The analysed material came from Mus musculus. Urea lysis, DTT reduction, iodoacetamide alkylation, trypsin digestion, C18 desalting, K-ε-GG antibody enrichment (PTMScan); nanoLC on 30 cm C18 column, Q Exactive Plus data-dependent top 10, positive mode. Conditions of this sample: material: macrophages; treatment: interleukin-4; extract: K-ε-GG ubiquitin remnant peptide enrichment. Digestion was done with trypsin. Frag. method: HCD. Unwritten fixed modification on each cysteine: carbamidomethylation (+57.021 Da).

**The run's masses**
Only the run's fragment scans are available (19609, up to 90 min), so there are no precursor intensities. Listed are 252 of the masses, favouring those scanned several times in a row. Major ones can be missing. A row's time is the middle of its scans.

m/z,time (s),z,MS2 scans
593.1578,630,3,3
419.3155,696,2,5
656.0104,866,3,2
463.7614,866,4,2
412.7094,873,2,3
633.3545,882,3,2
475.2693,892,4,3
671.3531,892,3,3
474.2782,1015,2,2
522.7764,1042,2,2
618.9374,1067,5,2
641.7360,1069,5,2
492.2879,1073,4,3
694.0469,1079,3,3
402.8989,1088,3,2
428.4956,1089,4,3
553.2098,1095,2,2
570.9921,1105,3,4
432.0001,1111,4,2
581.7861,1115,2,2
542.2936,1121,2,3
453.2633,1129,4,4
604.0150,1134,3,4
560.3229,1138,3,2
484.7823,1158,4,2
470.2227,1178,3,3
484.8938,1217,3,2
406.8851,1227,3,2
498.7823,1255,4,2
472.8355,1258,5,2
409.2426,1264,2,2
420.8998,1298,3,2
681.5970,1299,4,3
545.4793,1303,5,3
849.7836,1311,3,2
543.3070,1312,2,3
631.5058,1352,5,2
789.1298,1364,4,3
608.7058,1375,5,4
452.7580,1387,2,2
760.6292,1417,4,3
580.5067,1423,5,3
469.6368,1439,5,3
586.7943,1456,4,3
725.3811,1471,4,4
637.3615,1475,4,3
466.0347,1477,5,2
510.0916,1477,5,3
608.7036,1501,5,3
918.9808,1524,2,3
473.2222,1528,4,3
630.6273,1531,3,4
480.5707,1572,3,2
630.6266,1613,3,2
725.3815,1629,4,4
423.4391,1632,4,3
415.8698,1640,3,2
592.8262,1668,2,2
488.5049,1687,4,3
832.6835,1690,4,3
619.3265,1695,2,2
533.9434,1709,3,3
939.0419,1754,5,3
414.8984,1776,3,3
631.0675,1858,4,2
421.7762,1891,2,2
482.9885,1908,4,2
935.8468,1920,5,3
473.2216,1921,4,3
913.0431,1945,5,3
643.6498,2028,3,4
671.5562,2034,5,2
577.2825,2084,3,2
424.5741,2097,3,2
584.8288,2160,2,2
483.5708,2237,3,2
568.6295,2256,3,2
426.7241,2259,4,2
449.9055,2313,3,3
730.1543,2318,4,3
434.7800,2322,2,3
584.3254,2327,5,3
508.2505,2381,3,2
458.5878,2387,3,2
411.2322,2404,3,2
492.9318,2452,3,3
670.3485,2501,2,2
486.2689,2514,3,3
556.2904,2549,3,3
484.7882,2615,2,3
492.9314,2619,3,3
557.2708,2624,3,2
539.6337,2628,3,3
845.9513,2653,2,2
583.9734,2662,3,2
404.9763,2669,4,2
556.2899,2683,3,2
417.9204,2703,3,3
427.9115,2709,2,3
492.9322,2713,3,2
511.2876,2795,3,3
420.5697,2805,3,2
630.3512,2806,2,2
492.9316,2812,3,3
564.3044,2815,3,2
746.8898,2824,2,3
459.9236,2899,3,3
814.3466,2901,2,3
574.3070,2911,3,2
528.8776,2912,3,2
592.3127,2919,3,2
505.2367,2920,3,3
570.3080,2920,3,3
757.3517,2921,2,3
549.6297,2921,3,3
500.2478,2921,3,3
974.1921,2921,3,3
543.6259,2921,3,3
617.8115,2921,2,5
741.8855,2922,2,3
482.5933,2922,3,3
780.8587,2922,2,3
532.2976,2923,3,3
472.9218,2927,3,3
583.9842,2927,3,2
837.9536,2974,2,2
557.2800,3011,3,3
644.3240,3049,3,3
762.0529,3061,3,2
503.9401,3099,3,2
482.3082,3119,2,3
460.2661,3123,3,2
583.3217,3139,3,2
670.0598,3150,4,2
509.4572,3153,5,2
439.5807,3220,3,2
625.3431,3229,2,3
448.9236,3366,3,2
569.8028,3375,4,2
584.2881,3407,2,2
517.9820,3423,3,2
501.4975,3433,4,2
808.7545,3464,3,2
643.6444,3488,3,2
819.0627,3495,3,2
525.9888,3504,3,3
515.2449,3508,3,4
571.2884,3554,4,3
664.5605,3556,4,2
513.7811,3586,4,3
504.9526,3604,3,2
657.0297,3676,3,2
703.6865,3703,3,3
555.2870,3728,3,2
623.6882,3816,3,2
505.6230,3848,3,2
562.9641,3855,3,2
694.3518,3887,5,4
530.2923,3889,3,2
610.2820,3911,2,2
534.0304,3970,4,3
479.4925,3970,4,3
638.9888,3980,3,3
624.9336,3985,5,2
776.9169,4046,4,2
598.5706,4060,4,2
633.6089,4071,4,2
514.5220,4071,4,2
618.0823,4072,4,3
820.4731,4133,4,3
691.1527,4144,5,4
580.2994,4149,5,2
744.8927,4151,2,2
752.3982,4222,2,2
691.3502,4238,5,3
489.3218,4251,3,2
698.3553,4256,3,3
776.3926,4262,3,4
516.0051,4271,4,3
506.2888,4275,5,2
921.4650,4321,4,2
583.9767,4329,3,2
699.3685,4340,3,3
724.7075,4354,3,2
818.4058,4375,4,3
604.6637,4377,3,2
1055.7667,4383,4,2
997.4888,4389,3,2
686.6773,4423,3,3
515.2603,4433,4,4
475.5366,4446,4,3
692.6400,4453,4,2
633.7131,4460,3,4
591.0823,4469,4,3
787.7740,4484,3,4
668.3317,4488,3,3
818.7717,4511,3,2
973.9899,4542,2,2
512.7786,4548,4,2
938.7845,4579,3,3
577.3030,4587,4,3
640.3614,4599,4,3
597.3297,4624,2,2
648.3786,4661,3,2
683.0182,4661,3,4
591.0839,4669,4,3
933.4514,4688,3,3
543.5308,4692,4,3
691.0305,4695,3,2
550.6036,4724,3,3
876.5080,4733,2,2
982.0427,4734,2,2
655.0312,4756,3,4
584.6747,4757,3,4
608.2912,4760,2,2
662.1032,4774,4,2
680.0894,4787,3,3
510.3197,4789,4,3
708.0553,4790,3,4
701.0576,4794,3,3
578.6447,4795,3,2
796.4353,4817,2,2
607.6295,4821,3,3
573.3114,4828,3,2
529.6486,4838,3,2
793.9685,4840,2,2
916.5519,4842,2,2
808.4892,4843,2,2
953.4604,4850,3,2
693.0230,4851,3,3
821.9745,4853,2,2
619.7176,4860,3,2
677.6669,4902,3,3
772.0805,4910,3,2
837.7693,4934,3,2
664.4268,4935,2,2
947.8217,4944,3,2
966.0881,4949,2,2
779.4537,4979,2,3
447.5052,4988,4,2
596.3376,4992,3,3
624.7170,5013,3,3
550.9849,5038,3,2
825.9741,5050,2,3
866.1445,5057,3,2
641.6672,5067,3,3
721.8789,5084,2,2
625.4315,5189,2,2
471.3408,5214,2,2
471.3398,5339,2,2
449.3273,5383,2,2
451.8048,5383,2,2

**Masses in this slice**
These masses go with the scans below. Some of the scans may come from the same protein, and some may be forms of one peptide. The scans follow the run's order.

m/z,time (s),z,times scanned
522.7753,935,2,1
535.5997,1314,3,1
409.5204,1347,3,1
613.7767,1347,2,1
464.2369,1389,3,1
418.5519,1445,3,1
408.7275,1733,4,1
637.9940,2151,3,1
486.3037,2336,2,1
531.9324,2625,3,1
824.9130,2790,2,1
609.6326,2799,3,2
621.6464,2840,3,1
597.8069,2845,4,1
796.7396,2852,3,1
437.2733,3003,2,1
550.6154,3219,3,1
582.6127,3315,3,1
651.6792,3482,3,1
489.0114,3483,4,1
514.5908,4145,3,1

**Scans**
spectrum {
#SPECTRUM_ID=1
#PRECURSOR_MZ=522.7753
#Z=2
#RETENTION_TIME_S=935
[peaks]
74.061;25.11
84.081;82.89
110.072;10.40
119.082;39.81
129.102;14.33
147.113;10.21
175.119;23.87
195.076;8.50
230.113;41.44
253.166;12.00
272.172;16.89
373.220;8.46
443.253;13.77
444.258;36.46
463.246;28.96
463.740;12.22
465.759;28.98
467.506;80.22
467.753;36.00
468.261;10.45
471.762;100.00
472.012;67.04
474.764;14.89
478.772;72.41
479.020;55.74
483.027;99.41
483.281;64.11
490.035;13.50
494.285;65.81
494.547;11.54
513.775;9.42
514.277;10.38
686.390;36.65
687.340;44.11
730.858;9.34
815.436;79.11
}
First choice: TQEK(gg)ATPR (very high, 99%)
Source protein: ATP-dependent DNA/RNA helicase DHX36 (Dhx36, Q8VHK9)
Marked peaks:
a1 74.061
y1 175.119
b2 230.113
y2 272.172
y3 373.220
y4 444.258
y7-H2O++ 463.246
y7-NH3++ 463.740
p-H2O++ 513.775
p-H2O++ 13C 514.277
y5 686.390
y6 815.436

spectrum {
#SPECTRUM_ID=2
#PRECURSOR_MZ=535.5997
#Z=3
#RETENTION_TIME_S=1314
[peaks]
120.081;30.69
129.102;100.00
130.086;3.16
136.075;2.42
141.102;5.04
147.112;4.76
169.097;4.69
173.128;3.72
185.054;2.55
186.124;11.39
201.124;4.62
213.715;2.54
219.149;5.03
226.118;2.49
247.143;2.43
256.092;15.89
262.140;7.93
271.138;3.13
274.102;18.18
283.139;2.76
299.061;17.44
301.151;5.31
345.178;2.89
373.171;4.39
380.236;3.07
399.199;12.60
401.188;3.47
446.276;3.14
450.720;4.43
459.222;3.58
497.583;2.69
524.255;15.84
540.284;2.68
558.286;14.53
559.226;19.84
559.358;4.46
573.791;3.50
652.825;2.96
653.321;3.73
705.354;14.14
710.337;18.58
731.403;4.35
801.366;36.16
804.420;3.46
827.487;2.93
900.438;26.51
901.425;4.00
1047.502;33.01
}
First choice: GKDSAVFVK(gg)CHDK (very high, 99%)
Source protein: Lipoprotein lipase (Lpl, P11152)
Marked peaks:
immonium F 120.081
y1-H2O 129.102
y1-NH3 130.086
y1 147.112
b2-NH3 169.097
b2 186.124
internal VF-CO 219.149
internal VF 247.143
internal DSA-H2O 256.092
y2 262.140
b6-NH3++ 271.138
internal DSA 274.102
b3-H2O 283.139
b3 301.151
internal DSAV 373.171
y3 399.199
y5++ 401.188
y6++ 450.720
b5 459.222
y7++ 524.255
b6-H2O 540.284
b6 558.286
y4 559.226
y8++ 573.791
y10++ 652.825
y10++ 13C 653.321
b7 705.354
y11++ 710.337
y5 801.366
b8 804.420
y6 900.438
y7 1047.502

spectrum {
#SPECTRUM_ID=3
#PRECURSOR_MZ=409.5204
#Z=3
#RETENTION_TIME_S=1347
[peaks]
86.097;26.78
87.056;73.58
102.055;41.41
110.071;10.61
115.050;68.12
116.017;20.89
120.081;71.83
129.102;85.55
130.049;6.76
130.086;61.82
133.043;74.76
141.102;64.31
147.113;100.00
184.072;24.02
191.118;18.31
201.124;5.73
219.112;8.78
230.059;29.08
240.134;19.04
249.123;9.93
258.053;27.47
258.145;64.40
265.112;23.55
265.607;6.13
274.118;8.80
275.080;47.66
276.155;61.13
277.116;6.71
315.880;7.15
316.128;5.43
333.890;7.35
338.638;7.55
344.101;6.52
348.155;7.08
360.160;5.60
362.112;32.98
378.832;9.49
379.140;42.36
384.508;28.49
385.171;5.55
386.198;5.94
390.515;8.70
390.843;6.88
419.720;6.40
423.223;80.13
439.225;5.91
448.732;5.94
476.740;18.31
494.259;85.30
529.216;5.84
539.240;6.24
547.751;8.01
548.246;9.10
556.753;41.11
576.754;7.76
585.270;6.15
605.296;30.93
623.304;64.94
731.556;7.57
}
First choice: CNSK(gg)EAFEK (very high, 99%)
Source protein: Lipoprotein lipase (Lpl, P11152)
Marked peaks:
immonium N 87.056
immonium E 102.055
immonium F 120.081
y1-H2O 129.102
y1-NH3 130.086
a1 133.043
y1 147.113
internal AF-CO 191.118
internal AF 219.112
internal FE-CO 249.123
b2-NH3 258.053
y2-H2O 258.145
b2 275.080
y2 276.155
internal FE 277.116
b3-H2O 344.101
internal EAF 348.155
b3 362.112
y3 423.223
y7++ 476.740
y4 494.259
y5-H2O 605.296
y5 623.304

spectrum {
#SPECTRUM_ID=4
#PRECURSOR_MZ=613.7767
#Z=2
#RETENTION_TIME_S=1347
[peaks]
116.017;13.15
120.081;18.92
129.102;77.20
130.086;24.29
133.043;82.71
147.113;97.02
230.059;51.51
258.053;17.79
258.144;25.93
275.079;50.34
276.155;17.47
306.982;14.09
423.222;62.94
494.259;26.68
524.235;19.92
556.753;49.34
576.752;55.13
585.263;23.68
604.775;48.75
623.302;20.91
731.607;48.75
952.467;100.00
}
The same neutral mass as scan 3, at another charge and at about the same time. Recurring here: that scan's b2, y1, y2, y3, y4 and y5.
First choice: CNSK(gg)EAFEK (very high, 99%)
Source protein: Lipoprotein lipase (Lpl, P11152)
Marked peaks:
immonium F 120.081
y1-H2O 129.102
y1-NH3 130.086
a1 133.043
y1 147.113
b2-NH3 258.053
y2-H2O 258.144
b2 275.079
y2 276.155
y3 423.222
y4 494.259
p-H2O++ 604.775
y5 623.302
y7 952.467

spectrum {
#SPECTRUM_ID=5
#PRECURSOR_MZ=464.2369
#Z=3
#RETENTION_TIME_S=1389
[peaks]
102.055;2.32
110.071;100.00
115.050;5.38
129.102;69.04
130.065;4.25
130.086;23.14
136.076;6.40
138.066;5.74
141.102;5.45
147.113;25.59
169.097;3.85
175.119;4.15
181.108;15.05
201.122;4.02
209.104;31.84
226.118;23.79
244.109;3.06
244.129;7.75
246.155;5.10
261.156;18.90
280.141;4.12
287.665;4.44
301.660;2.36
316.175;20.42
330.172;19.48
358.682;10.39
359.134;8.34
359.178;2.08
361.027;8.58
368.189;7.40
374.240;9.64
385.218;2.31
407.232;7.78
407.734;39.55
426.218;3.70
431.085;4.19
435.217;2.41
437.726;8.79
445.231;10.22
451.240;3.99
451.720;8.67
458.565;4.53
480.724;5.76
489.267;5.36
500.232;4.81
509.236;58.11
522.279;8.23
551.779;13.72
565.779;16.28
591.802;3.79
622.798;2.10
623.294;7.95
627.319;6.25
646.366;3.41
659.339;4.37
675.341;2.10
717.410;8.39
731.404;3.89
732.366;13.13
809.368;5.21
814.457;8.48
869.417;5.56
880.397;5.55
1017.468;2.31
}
First choice: HAAK(gg)HGWDINK (very high, 99%)
Source protein: Interferon regulatory factor 1 (Irf1, P15314)
Marked peaks:
immonium H 110.071
y1-H2O 129.102
y1-NH3 130.086
y1 147.113
a2 181.108
b2 209.104
internal GW 244.109
y2-NH3 244.129
y2 261.156
b3 280.141
b5++ 330.172
b6++ 358.682
internal GWD 359.134
y3 374.240
internal AAK(gg) 385.218
y7-H2O++ 426.218
y7++ 435.217
internal AK(gg)H 451.240
b7++ 451.720
p-NH3+++ 458.565
y4 489.267
b8-H2O++ 500.232
b8++ 509.236
b4 522.279
b9++ 565.779
y9++ 591.802
b10++ 622.798
y10++ 627.319
b5 659.339
y5 675.341
y6 732.366
y7 869.417
b8 1017.468

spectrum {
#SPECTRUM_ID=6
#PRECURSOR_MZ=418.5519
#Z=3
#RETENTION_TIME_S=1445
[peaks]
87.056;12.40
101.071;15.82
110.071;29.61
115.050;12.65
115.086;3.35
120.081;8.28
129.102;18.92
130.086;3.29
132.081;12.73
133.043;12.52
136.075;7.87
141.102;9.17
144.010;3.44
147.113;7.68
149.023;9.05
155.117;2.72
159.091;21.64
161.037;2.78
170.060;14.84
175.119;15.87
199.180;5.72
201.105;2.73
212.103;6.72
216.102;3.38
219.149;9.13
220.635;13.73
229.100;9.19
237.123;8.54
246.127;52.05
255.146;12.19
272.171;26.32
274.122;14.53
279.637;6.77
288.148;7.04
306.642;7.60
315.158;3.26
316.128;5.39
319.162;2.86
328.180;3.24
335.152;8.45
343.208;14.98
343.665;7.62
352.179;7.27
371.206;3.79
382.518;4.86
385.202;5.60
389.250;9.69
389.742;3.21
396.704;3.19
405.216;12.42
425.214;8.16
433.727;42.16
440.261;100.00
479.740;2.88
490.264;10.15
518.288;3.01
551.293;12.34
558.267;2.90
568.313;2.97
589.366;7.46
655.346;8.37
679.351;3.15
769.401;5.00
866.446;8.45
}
First choice: WEK(gg)QQPAPR (very high, 99%)
Source protein: ADP-ribosylation factor-binding protein GGA1 (Gga1, Q8R0H9)
Marked peaks:
immonium Q 101.071
immonium W 159.091
y1 175.119
y4++ 220.635
y2-NH3 255.146
y2 272.171
b3++ 279.637
b2 316.128
b4-NH3++ 335.152
y3 343.208
b4++ 343.665
internal QQPA 425.214
y4 440.261
y5-NH3 551.293
b3 558.267
y5 568.313
y6-NH3 679.351

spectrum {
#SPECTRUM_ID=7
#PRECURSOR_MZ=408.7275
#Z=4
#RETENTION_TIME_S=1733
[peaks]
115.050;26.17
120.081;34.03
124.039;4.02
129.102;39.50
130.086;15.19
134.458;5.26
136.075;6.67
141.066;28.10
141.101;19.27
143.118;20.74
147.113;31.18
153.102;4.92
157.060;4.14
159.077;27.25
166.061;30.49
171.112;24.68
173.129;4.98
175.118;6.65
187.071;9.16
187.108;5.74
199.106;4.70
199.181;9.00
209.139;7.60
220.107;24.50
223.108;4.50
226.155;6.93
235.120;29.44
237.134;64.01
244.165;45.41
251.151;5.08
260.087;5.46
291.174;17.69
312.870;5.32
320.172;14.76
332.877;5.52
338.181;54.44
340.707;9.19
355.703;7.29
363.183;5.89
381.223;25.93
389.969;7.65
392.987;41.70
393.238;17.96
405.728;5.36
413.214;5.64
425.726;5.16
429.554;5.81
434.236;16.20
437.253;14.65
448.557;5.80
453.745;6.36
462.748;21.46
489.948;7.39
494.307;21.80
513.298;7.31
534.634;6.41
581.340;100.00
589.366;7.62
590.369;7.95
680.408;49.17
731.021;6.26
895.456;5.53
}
First choice: VHTK(gg)SDGLVSIHPK (very high, 99%)
Source protein: ATP-dependent DNA/RNA helicase DHX36 (Dhx36, Q8VHK9)
Marked peaks:
y1-H2O 129.102
y1-NH3 130.086
internal GL-CO 143.118
y1 147.113
internal GL 171.112
internal VS 187.108
a2 209.139
y2-H2O 226.155
internal HP 235.120
b2 237.134
y2 244.165
internal IH 251.151
internal SDG 260.087
y5++ 291.174
b3-H2O 320.172
b3 338.181
y6++ 340.707
y3 381.223
internal VSIH 437.253
y4 494.307
y5 581.340
y6 680.408

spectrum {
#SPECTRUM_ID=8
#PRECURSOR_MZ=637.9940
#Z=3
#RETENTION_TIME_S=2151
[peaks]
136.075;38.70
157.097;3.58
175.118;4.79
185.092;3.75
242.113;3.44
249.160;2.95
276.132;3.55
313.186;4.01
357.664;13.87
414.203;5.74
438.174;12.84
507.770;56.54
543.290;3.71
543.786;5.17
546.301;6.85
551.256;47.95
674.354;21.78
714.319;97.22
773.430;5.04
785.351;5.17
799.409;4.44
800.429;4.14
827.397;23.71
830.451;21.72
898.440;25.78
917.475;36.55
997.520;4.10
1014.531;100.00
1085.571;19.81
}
First choice: HGNEIYIAPSGVQK(gg)ER (very high, 99%)
Source protein: Methylthioribulose-1-phosphate dehydratase (Apip, Q9WVQ5)
Marked peaks:
immonium Y 136.075
internal GV 157.097
y1 175.118
internal PS 185.092
internal PSG 242.113
b5++ 276.132
b6++ 357.664
b7++ 414.203
b4 438.174
y8++ 507.770
y9++ 543.290
y3 546.301
b5 551.256
y4 674.354
b6 714.319
y5 773.430
a7 799.409
b7 827.397
y6 830.451
b8 898.440
y7 917.475
y8-NH3 997.520
y8 1014.531
y9 1085.571

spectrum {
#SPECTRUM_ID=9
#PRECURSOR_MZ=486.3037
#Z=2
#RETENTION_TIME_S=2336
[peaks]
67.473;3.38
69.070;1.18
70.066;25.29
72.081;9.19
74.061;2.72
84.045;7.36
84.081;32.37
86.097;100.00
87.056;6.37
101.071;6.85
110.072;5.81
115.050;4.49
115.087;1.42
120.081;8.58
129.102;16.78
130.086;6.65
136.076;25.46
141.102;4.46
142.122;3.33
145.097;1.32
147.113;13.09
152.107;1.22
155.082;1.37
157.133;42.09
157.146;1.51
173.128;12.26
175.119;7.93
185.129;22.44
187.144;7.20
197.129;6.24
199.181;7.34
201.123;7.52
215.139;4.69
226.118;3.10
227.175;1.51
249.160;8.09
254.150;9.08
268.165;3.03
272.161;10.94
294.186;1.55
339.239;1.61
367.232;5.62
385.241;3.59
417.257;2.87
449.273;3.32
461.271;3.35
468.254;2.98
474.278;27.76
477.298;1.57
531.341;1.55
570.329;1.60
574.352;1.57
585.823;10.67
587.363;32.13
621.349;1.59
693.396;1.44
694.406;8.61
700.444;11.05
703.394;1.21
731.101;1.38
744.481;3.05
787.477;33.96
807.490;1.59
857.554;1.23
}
First choice: ALSLIGK(gg)R (high, 90%)
Source protein: Cytochrome c oxidase subunit 4 isoform 1, mitochondrial (Cox4i1, P19783)
Marked peaks:
immonium L/I 86.097
a2 157.133
internal LS-CO 173.128
y1 175.119
b2 185.129
internal LI-CO 199.181
internal LS 201.123
internal LI 227.175
b3-H2O 254.150
b3 272.161
y4++ 294.186
b4-H2O 367.232
b4 385.241
y2 417.257
y3 474.278
p-H2O++ 477.298
y4 587.363
y5 700.444
y6 787.477

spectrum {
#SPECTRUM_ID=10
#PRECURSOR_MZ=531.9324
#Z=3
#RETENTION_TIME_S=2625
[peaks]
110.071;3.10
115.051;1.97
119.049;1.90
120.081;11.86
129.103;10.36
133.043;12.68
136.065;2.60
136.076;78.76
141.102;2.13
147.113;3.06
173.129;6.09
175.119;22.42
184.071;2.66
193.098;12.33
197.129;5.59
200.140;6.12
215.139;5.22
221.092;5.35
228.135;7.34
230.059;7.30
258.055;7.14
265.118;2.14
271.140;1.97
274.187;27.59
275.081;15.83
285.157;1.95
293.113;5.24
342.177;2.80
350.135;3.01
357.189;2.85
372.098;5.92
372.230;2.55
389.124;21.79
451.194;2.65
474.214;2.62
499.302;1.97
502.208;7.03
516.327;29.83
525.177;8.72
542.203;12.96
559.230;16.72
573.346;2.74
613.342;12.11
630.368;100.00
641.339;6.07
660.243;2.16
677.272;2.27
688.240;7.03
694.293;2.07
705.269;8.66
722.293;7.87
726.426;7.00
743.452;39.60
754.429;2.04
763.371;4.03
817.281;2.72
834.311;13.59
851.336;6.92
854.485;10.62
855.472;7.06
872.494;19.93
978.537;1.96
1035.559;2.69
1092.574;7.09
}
First choice: CNNLGYEINK(gg)VR (very high, 99%)
Source protein: Lipoprotein lipase (Lpl, P11152)
Marked peaks:
a1 133.043
immonium Y 136.076
y1 175.119
internal GY-CO 193.098
internal NL-CO 200.140
internal GY 221.092
internal NL 228.135
b2-NH3 258.055
internal YE-CO 265.118
y2 274.187
b2 275.081
internal NLG 285.157
internal YE 293.113
internal NNL 342.177
internal GYE 350.135
internal NK(gg) 357.189
b3-NH3 372.098
y5++ 372.230
b3 389.124
a4 474.214
y3-NH3 499.302
b4 502.208
y3 516.327
b5-NH3 542.203
b5 559.230
y4-NH3 613.342
y4 630.368
a6 694.293
b6-NH3 705.269
b6 722.293
y5-NH3 726.426
y5 743.452
b7-NH3 834.311
b7 851.336
y6-H2O 854.485
y6-NH3 855.472
y6 872.494
y7 1035.559
y8 1092.574

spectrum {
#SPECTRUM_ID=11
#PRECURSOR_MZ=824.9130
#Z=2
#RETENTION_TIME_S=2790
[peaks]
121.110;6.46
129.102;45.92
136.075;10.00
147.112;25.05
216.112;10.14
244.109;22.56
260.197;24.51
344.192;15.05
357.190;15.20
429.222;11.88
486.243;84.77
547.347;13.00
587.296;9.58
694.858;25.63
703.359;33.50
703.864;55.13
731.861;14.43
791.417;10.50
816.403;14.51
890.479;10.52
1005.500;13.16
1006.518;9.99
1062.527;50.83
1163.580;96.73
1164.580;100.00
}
First choice: GWK(gg)TGDVEDSTVLK (very high, 99%)
Source protein: FAS-associated factor 1 (Faf1, P54731)
Marked peaks:
y1-H2O 129.102
y1 147.112
a2 216.112
b2 244.109
y2 260.197
internal K(gg)T 344.192
internal WK(gg) 429.222
b3 486.243
y5 547.347
b4 587.296
y12-NH3++ 694.858
y12++ 703.359
y12++ 13C 703.864
y7 791.417
p-NH3++ 816.403
y8 890.479
y9 1005.500
y10 1062.527
y11 1163.580
y11 13C 1164.580

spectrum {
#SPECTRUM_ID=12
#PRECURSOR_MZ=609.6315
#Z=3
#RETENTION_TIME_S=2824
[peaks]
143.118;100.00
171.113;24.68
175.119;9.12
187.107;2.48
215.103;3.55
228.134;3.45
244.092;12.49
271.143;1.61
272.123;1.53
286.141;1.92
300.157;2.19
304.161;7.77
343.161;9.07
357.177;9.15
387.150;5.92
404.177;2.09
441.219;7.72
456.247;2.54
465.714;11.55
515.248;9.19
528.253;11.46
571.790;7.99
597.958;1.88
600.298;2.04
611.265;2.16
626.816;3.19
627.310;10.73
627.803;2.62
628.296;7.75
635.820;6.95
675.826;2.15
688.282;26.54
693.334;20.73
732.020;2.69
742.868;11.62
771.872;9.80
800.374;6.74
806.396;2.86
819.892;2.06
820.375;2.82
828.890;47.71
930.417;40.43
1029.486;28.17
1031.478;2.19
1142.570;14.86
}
First choice: GLGDVDQLVK(gg)CSHER (very high, 99%)
Source protein: Lipoprotein lipase (Lpl, P11152)
Marked peaks:
a2 143.118
b2 171.113
y1 175.119
internal DV-CO 187.107
internal DV 215.103
b3 228.134
internal DQ 244.092
internal GDV 272.123
internal LGD 286.141
y2 304.161
b4 343.161
internal DQL 357.177
internal GDVD 387.150
y3 441.219
internal VDQL 456.247
y6++ 465.714
y7++ 515.248
y4 528.253
y8++ 571.790
y9-H2O++ 626.816
y9-NH3++ 627.310
y9++ 635.820
y5 688.282
y10++ 693.334
y11++ 742.868
y12++ 800.374
y13-H2O++ 819.892
y13-NH3++ 820.375
y13++ 828.890
y6 930.417
y7 1029.486
y8 1142.570

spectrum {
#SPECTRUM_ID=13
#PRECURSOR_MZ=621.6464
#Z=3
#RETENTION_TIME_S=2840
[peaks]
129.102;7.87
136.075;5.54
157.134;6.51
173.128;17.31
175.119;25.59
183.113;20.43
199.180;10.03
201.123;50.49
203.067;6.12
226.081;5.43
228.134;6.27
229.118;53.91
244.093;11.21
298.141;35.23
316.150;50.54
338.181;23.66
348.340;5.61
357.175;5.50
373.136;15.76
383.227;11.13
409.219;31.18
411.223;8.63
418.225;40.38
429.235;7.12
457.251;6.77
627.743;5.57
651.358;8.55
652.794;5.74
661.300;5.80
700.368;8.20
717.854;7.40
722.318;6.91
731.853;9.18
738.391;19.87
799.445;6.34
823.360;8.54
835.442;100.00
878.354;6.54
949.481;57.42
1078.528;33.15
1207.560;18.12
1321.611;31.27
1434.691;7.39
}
First choice: IDSLLNEENPSK(gg)AYR (very high, 99%)
Source protein: Lipoprotein lipase (Lpl, P11152)
Marked peaks:
immonium Y 136.075
y1 175.119
a2 201.123
internal DS 203.067
internal NE-H2O 226.081
internal LN 228.134
b2 229.118
internal NE 244.093
b3-H2O 298.141
b3 316.150
y2 338.181
internal LNE 357.175
internal NEE 373.136
y3 409.219
b4-H2O 411.223
y6++ 418.225
b4 429.235
y4 651.358
y10-NH3++ 652.794
y10++ 661.300
y11++ 717.854
y5 738.391
y6 835.442
y7 949.481
y8 1078.528
y9 1207.560
y10 1321.611
y11 1434.691

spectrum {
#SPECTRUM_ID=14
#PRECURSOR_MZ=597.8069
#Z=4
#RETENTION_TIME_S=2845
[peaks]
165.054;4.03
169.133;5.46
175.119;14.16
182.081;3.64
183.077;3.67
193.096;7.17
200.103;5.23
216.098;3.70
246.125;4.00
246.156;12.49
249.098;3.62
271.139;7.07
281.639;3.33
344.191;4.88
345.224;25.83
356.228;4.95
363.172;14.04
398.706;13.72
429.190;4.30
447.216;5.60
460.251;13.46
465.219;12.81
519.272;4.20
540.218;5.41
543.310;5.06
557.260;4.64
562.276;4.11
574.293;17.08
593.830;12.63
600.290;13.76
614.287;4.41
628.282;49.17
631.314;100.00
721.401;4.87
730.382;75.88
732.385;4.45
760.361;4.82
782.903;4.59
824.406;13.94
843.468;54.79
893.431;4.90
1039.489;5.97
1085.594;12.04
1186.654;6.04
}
First choice: AQQHYPVSAGYTK(gg)LVGNDVAR (very high, 99%)
Source protein: Lipoprotein lipase (Lpl, P11152)
Marked peaks:
y1 175.119
b2-NH3 183.077
b2 200.103
internal SAG 216.098
y2 246.156
internal VGN 271.139
internal TK(gg) 344.191
y3 345.224
internal K(gg)L 356.228
b6++ 363.172
internal QHY 429.190
y4 460.251
b4 465.219
y9++ 543.310
y5 574.293
y10++ 593.830
a5 600.290
y6-NH3 614.287
b5 628.282
y6 631.314
y7 730.382
y14++ 782.903
b7 824.406
y8 843.468
b8-H2O 893.431
b10 1039.489
y9 1085.594
y10 1186.654

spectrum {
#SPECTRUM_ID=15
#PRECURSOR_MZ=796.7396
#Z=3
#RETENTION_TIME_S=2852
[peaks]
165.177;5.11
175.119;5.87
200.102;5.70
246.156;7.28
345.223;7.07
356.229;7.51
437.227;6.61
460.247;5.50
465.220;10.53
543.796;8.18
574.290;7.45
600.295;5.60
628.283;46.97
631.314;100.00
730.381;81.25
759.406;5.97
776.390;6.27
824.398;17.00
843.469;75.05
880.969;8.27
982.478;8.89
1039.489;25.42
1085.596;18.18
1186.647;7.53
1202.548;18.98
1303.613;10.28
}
Same neutral mass as scan 14, in a different charge state and at about the same time. The peaks in common include scan 14's y3, y4, y5, y6, y7, y8, y9 and y10.
First choice: AQQHYPVSAGYTK(gg)LVGNDVAR (very high, 99%)
Source protein: Lipoprotein lipase (Lpl, P11152)
Marked peaks:
y1 175.119
b2 200.102
y2 246.156
y3 345.223
internal K(gg)L 356.229
a4 437.227
y4 460.247
b4 465.220
y5 574.290
b5 628.283
y6 631.314
y7 730.381
b7 824.398
y8 843.469
y16++ 880.969
b9 982.478
b10 1039.489
y9 1085.596
y10 1186.647
b11 1202.548
b12 1303.613

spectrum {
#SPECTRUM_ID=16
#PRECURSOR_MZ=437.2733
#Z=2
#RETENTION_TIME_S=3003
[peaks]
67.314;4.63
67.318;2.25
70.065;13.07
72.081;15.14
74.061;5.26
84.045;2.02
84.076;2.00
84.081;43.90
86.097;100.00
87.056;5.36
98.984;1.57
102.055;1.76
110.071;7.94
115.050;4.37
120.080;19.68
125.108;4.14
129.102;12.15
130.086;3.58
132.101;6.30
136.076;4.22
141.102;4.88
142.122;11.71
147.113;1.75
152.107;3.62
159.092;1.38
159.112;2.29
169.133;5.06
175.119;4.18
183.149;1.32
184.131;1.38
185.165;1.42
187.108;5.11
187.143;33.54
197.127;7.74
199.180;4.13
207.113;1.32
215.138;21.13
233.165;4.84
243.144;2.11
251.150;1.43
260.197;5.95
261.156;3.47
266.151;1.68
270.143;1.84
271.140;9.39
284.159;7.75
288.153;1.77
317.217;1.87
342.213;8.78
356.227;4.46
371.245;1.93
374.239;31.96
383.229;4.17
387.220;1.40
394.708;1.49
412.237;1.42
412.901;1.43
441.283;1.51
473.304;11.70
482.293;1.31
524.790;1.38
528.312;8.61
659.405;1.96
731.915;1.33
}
First choice: unknown

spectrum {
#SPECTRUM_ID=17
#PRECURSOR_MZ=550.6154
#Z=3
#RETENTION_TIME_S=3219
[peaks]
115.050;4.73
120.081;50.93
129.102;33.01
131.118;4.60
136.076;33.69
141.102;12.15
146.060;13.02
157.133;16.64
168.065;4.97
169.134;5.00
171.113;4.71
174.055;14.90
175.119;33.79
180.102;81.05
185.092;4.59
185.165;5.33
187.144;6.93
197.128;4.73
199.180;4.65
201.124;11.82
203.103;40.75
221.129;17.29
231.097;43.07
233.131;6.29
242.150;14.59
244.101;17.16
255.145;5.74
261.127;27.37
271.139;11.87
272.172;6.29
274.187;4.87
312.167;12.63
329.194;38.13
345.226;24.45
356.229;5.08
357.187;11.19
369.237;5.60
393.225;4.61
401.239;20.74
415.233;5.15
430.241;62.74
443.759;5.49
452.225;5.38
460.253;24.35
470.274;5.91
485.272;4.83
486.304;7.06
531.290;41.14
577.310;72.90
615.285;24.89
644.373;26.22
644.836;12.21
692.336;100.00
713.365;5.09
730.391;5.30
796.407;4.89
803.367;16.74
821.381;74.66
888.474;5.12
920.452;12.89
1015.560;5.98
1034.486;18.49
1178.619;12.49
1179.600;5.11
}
First choice: IM(ox)LK(gg)NVEDFTGPR (very high, 99%)
Source protein: Signal peptidase complex subunit 3 (Spcs3, Q6ZWQ7)
Marked peaks:
immonium F 120.081
y1 175.119
b2-CH4SO 197.128
a2 233.131
y2-NH3 255.145
b2 261.127
y2 272.172
y3-NH3 312.167
y3 329.194
internal LK(gg) 356.229
b5-NH3++ 357.187
b6++ 415.233
y4 430.241
internal LK(gg)N 470.274
y5 577.310
y6 692.336
b5-NH3 713.365
b5 730.391
y7-H2O 803.367
y7 821.381
y8 920.452
y9 1034.486

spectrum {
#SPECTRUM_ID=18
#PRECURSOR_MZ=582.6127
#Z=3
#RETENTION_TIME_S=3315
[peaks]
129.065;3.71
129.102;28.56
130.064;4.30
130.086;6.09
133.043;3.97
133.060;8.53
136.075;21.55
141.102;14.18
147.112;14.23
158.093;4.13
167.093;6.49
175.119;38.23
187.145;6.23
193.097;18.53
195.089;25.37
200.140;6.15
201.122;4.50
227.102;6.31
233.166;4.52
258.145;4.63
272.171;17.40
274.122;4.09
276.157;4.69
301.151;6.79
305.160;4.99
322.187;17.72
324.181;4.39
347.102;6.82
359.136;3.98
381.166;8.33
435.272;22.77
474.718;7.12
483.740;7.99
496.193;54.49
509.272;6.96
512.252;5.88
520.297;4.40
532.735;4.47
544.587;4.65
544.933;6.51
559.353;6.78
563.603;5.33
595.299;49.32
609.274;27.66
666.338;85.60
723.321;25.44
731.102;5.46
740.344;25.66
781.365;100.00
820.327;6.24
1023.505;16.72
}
First choice: HGWDINK(gg)DACLFR (very high, 99%)
Source protein: Interferon regulatory factor 1 (Irf1, P15314)
Marked peaks:
immonium C(cam) 133.043
y1-NH3 158.093
a2 167.093
y1 175.119
b2 195.089
internal CL 274.122
y2-NH3 305.160
y2 322.187
internal DAC 347.102
internal GWD 359.136
b3 381.166
y3 435.272
b7-NH3++ 474.718
b4 496.193
y7++ 512.252
y4 595.299
b5 609.274
y5 666.338
b6 723.321
y6 781.365
y7 1023.505

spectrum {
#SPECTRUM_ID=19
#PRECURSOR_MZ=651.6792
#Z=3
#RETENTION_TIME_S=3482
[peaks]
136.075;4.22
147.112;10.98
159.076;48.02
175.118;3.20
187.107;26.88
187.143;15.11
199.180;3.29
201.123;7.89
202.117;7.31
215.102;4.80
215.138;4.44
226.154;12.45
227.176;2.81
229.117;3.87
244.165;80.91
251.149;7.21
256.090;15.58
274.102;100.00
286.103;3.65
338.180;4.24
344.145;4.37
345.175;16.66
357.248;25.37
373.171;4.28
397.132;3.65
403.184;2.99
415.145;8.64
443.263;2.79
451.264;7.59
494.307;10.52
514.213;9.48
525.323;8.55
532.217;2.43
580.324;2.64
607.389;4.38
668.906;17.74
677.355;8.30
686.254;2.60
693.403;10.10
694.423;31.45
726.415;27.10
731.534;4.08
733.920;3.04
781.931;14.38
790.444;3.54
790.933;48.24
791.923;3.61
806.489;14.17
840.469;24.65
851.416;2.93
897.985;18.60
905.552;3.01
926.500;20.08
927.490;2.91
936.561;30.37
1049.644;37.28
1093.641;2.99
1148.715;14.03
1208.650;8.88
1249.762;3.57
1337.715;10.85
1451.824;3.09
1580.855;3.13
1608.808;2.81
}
First choice: TGDVEDSTVLK(gg)SLHLPK (very high, 99%)
Source protein: FAS-associated factor 1 (Faf1, P54731)
Marked peaks:
y1 147.112
b2 159.076
internal DV-CO 187.107
internal TV 201.123
internal DV 215.102
y2-H2O 226.154
internal VE 229.117
y2 244.165
internal LH 251.149
b3-H2O 256.090
b3 274.102
internal SLH 338.180
internal DVE 344.145
a4 345.175
y3 357.248
b4 373.171
internal DSTV 403.184
internal LK(gg)S 443.263
internal SLHL 451.264
y4 494.307
y8++ 525.323
y5 607.389
y11++ 668.906
b7-H2O 686.254
y6 694.423
y12++ 726.415
y13-H2O++ 781.931
y13++ 790.933
y14++ 840.469
y15++ 897.985
y16++ 926.500
y7 936.561
y8 1049.644
y9 1148.715
y10 1249.762
y12 1451.824
y13 1580.855

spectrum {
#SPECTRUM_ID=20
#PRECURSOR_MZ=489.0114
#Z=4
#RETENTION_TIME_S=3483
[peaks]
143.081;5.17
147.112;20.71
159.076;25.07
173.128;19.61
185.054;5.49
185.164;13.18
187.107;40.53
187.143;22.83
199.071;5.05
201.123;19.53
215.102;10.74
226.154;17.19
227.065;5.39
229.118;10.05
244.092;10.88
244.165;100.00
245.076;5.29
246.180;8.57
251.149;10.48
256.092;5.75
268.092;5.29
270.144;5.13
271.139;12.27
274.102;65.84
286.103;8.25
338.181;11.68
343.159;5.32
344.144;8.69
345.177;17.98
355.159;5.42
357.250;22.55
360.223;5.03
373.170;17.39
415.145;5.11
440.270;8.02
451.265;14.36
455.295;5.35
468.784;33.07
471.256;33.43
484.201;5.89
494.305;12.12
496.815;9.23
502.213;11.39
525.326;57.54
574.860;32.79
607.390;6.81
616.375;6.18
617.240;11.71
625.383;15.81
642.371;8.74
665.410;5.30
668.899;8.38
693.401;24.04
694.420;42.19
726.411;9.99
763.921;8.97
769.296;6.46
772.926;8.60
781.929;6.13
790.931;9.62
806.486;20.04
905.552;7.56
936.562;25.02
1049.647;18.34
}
Same neutral mass as scan 19, at another charge and at about the same time. Shared peaks include that scan's y5, y6, y7, y8, y8++, y11++, y12++ and y13++.
First choice: TGDVEDSTVLK(gg)SLHLPK (very high, 99%)
Source protein: FAS-associated factor 1 (Faf1, P54731)
Marked peaks:
y1 147.112
b2 159.076
internal TV-CO 173.128
internal DV-CO 187.107
internal TV 201.123
internal DV 215.102
y2-H2O 226.154
internal ED-H2O 227.065
internal VE 229.118
y2 244.165
internal ED 245.076
internal LH 251.149
b3-H2O 256.092
b3 274.102
internal SLH 338.181
internal DVE 344.144
a4 345.177
b4-H2O 355.159
y3 357.250
b4 373.170
internal SLHL 451.265
internal VLK(gg) 455.295
y7++ 468.784
b5-H2O 484.201
y4 494.305
b5 502.213
y8++ 525.326
y9++ 574.860
y5 607.390
y10-H2O++ 616.375
b6 617.240
y10++ 625.383
y11++ 668.899
y6 694.420
y12++ 726.411
y13-H2O++ 781.929
y13++ 790.931
y7 936.562
y8 1049.647

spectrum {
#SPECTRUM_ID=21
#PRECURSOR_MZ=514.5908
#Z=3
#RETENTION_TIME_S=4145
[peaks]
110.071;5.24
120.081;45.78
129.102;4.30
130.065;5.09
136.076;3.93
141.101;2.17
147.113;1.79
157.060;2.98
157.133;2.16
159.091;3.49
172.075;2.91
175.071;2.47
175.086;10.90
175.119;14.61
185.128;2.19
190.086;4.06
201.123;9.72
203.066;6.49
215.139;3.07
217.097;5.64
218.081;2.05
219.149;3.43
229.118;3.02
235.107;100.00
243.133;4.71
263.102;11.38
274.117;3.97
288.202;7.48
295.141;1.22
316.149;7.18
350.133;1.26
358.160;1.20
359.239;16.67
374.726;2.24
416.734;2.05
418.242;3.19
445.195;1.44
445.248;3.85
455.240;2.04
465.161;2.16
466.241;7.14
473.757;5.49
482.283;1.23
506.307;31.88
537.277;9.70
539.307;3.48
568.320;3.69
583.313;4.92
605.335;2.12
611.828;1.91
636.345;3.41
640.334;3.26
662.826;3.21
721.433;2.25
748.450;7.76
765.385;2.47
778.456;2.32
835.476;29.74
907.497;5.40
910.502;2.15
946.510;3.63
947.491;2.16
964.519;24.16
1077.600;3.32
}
First choice: DFSDIESK(gg)FALR (very high, 99%)
Source protein: Lipoprotein lipase (Lpl, P11152)
Marked peaks:
immonium F 120.081
internal AL-CO 157.133
internal SD-CO 175.071
y1 175.119
internal AL 185.128
internal DI-CO 201.123
internal SD 203.066
internal IE-CO 215.139
internal DI 229.118
a2 235.107
internal IE 243.133
b2 263.102
y2 288.202
internal SDI 316.149
b3 350.133
internal DIE 358.160
y3 359.239
y5++ 374.726
y6++ 418.242
internal SDIE 445.195
b4 465.161
y7-H2O++ 473.757
y4 506.307
y8++ 539.307
y10++ 640.334
y5 748.450
y6 835.476
y7-H2O 946.510
y7-NH3 947.491
y7 964.519
y8 1077.600
Looks chimeric with: LGFHLPLEVAYQR (3+), giving b4 455.240, y3 466.241, y4 537.277, b5 568.320, y5 636.345, y6 765.385, b7 778.456, b8 907.497

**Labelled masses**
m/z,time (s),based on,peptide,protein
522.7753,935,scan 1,TQEK(gg)ATPR,Dhx36
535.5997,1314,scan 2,GKDSAVFVK(gg)CHDK,Lpl
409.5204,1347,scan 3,CNSK(gg)EAFEK,Lpl
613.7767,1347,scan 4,CNSK(gg)EAFEK,Lpl
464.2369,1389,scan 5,HAAK(gg)HGWDINK,Irf1
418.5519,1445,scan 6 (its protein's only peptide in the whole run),WEK(gg)QQPAPR,Gga1 (rests on one peptide)
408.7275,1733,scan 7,VHTK(gg)SDGLVSIHPK,Dhx36
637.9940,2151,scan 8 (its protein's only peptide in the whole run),HGNEIYIAPSGVQK(gg)ER,Apip (rests on one peptide)
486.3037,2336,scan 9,ALSLIGK(gg)R,Cox4i1
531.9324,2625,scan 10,CNNLGYEINK(gg)VR,Lpl
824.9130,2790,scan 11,GWK(gg)TGDVEDSTVLK,Faf1
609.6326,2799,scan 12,GLGDVDQLVK(gg)CSHER,Lpl
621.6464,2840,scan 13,IDSLLNEENPSK(gg)AYR,Lpl
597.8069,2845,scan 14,AQQHYPVSAGYTK(gg)LVGNDVAR,Lpl
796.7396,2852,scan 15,AQQHYPVSAGYTK(gg)LVGNDVAR,Lpl
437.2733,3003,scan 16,unknown,-
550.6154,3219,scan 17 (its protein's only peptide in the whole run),IM(ox)LK(gg)NVEDFTGPR,Spcs3 (rests on one peptide)
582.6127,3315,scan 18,HGWDINK(gg)DACLFR,Irf1
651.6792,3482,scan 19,TGDVEDSTVLK(gg)SLHLPK,Faf1
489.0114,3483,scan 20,TGDVEDSTVLK(gg)SLHLPK,Faf1
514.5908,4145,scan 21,DFSDIESK(gg)FALR,Lpl

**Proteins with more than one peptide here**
- Scans 1 and 7: 2 peptides of ATP-dependent DNA/RNA helicase DHX36 (Dhx36, Q8VHK9). These scans cover residues 852-865 and 982-989 of its 1001 residues.
- Scans 2, 3, 4, 10, 12, 13, 14, 15 and 21: 7 peptides of Lipoprotein lipase (Lpl, P11152). These scans cover residues 33-44, 117-137, 256-270, 276-299, 310-321 and 456-468 of its 474 residues.
- Scans 5 and 18: 2 peptides of Interferon regulatory factor 1 (Irf1, P15314). These scans cover residues 40-56 of its 329 residues.
- Scans 11, 19 and 20: 2 peptides of FAS-associated factor 1 (Faf1, P54731). These scans cover residues 143-162 of its 649 residues.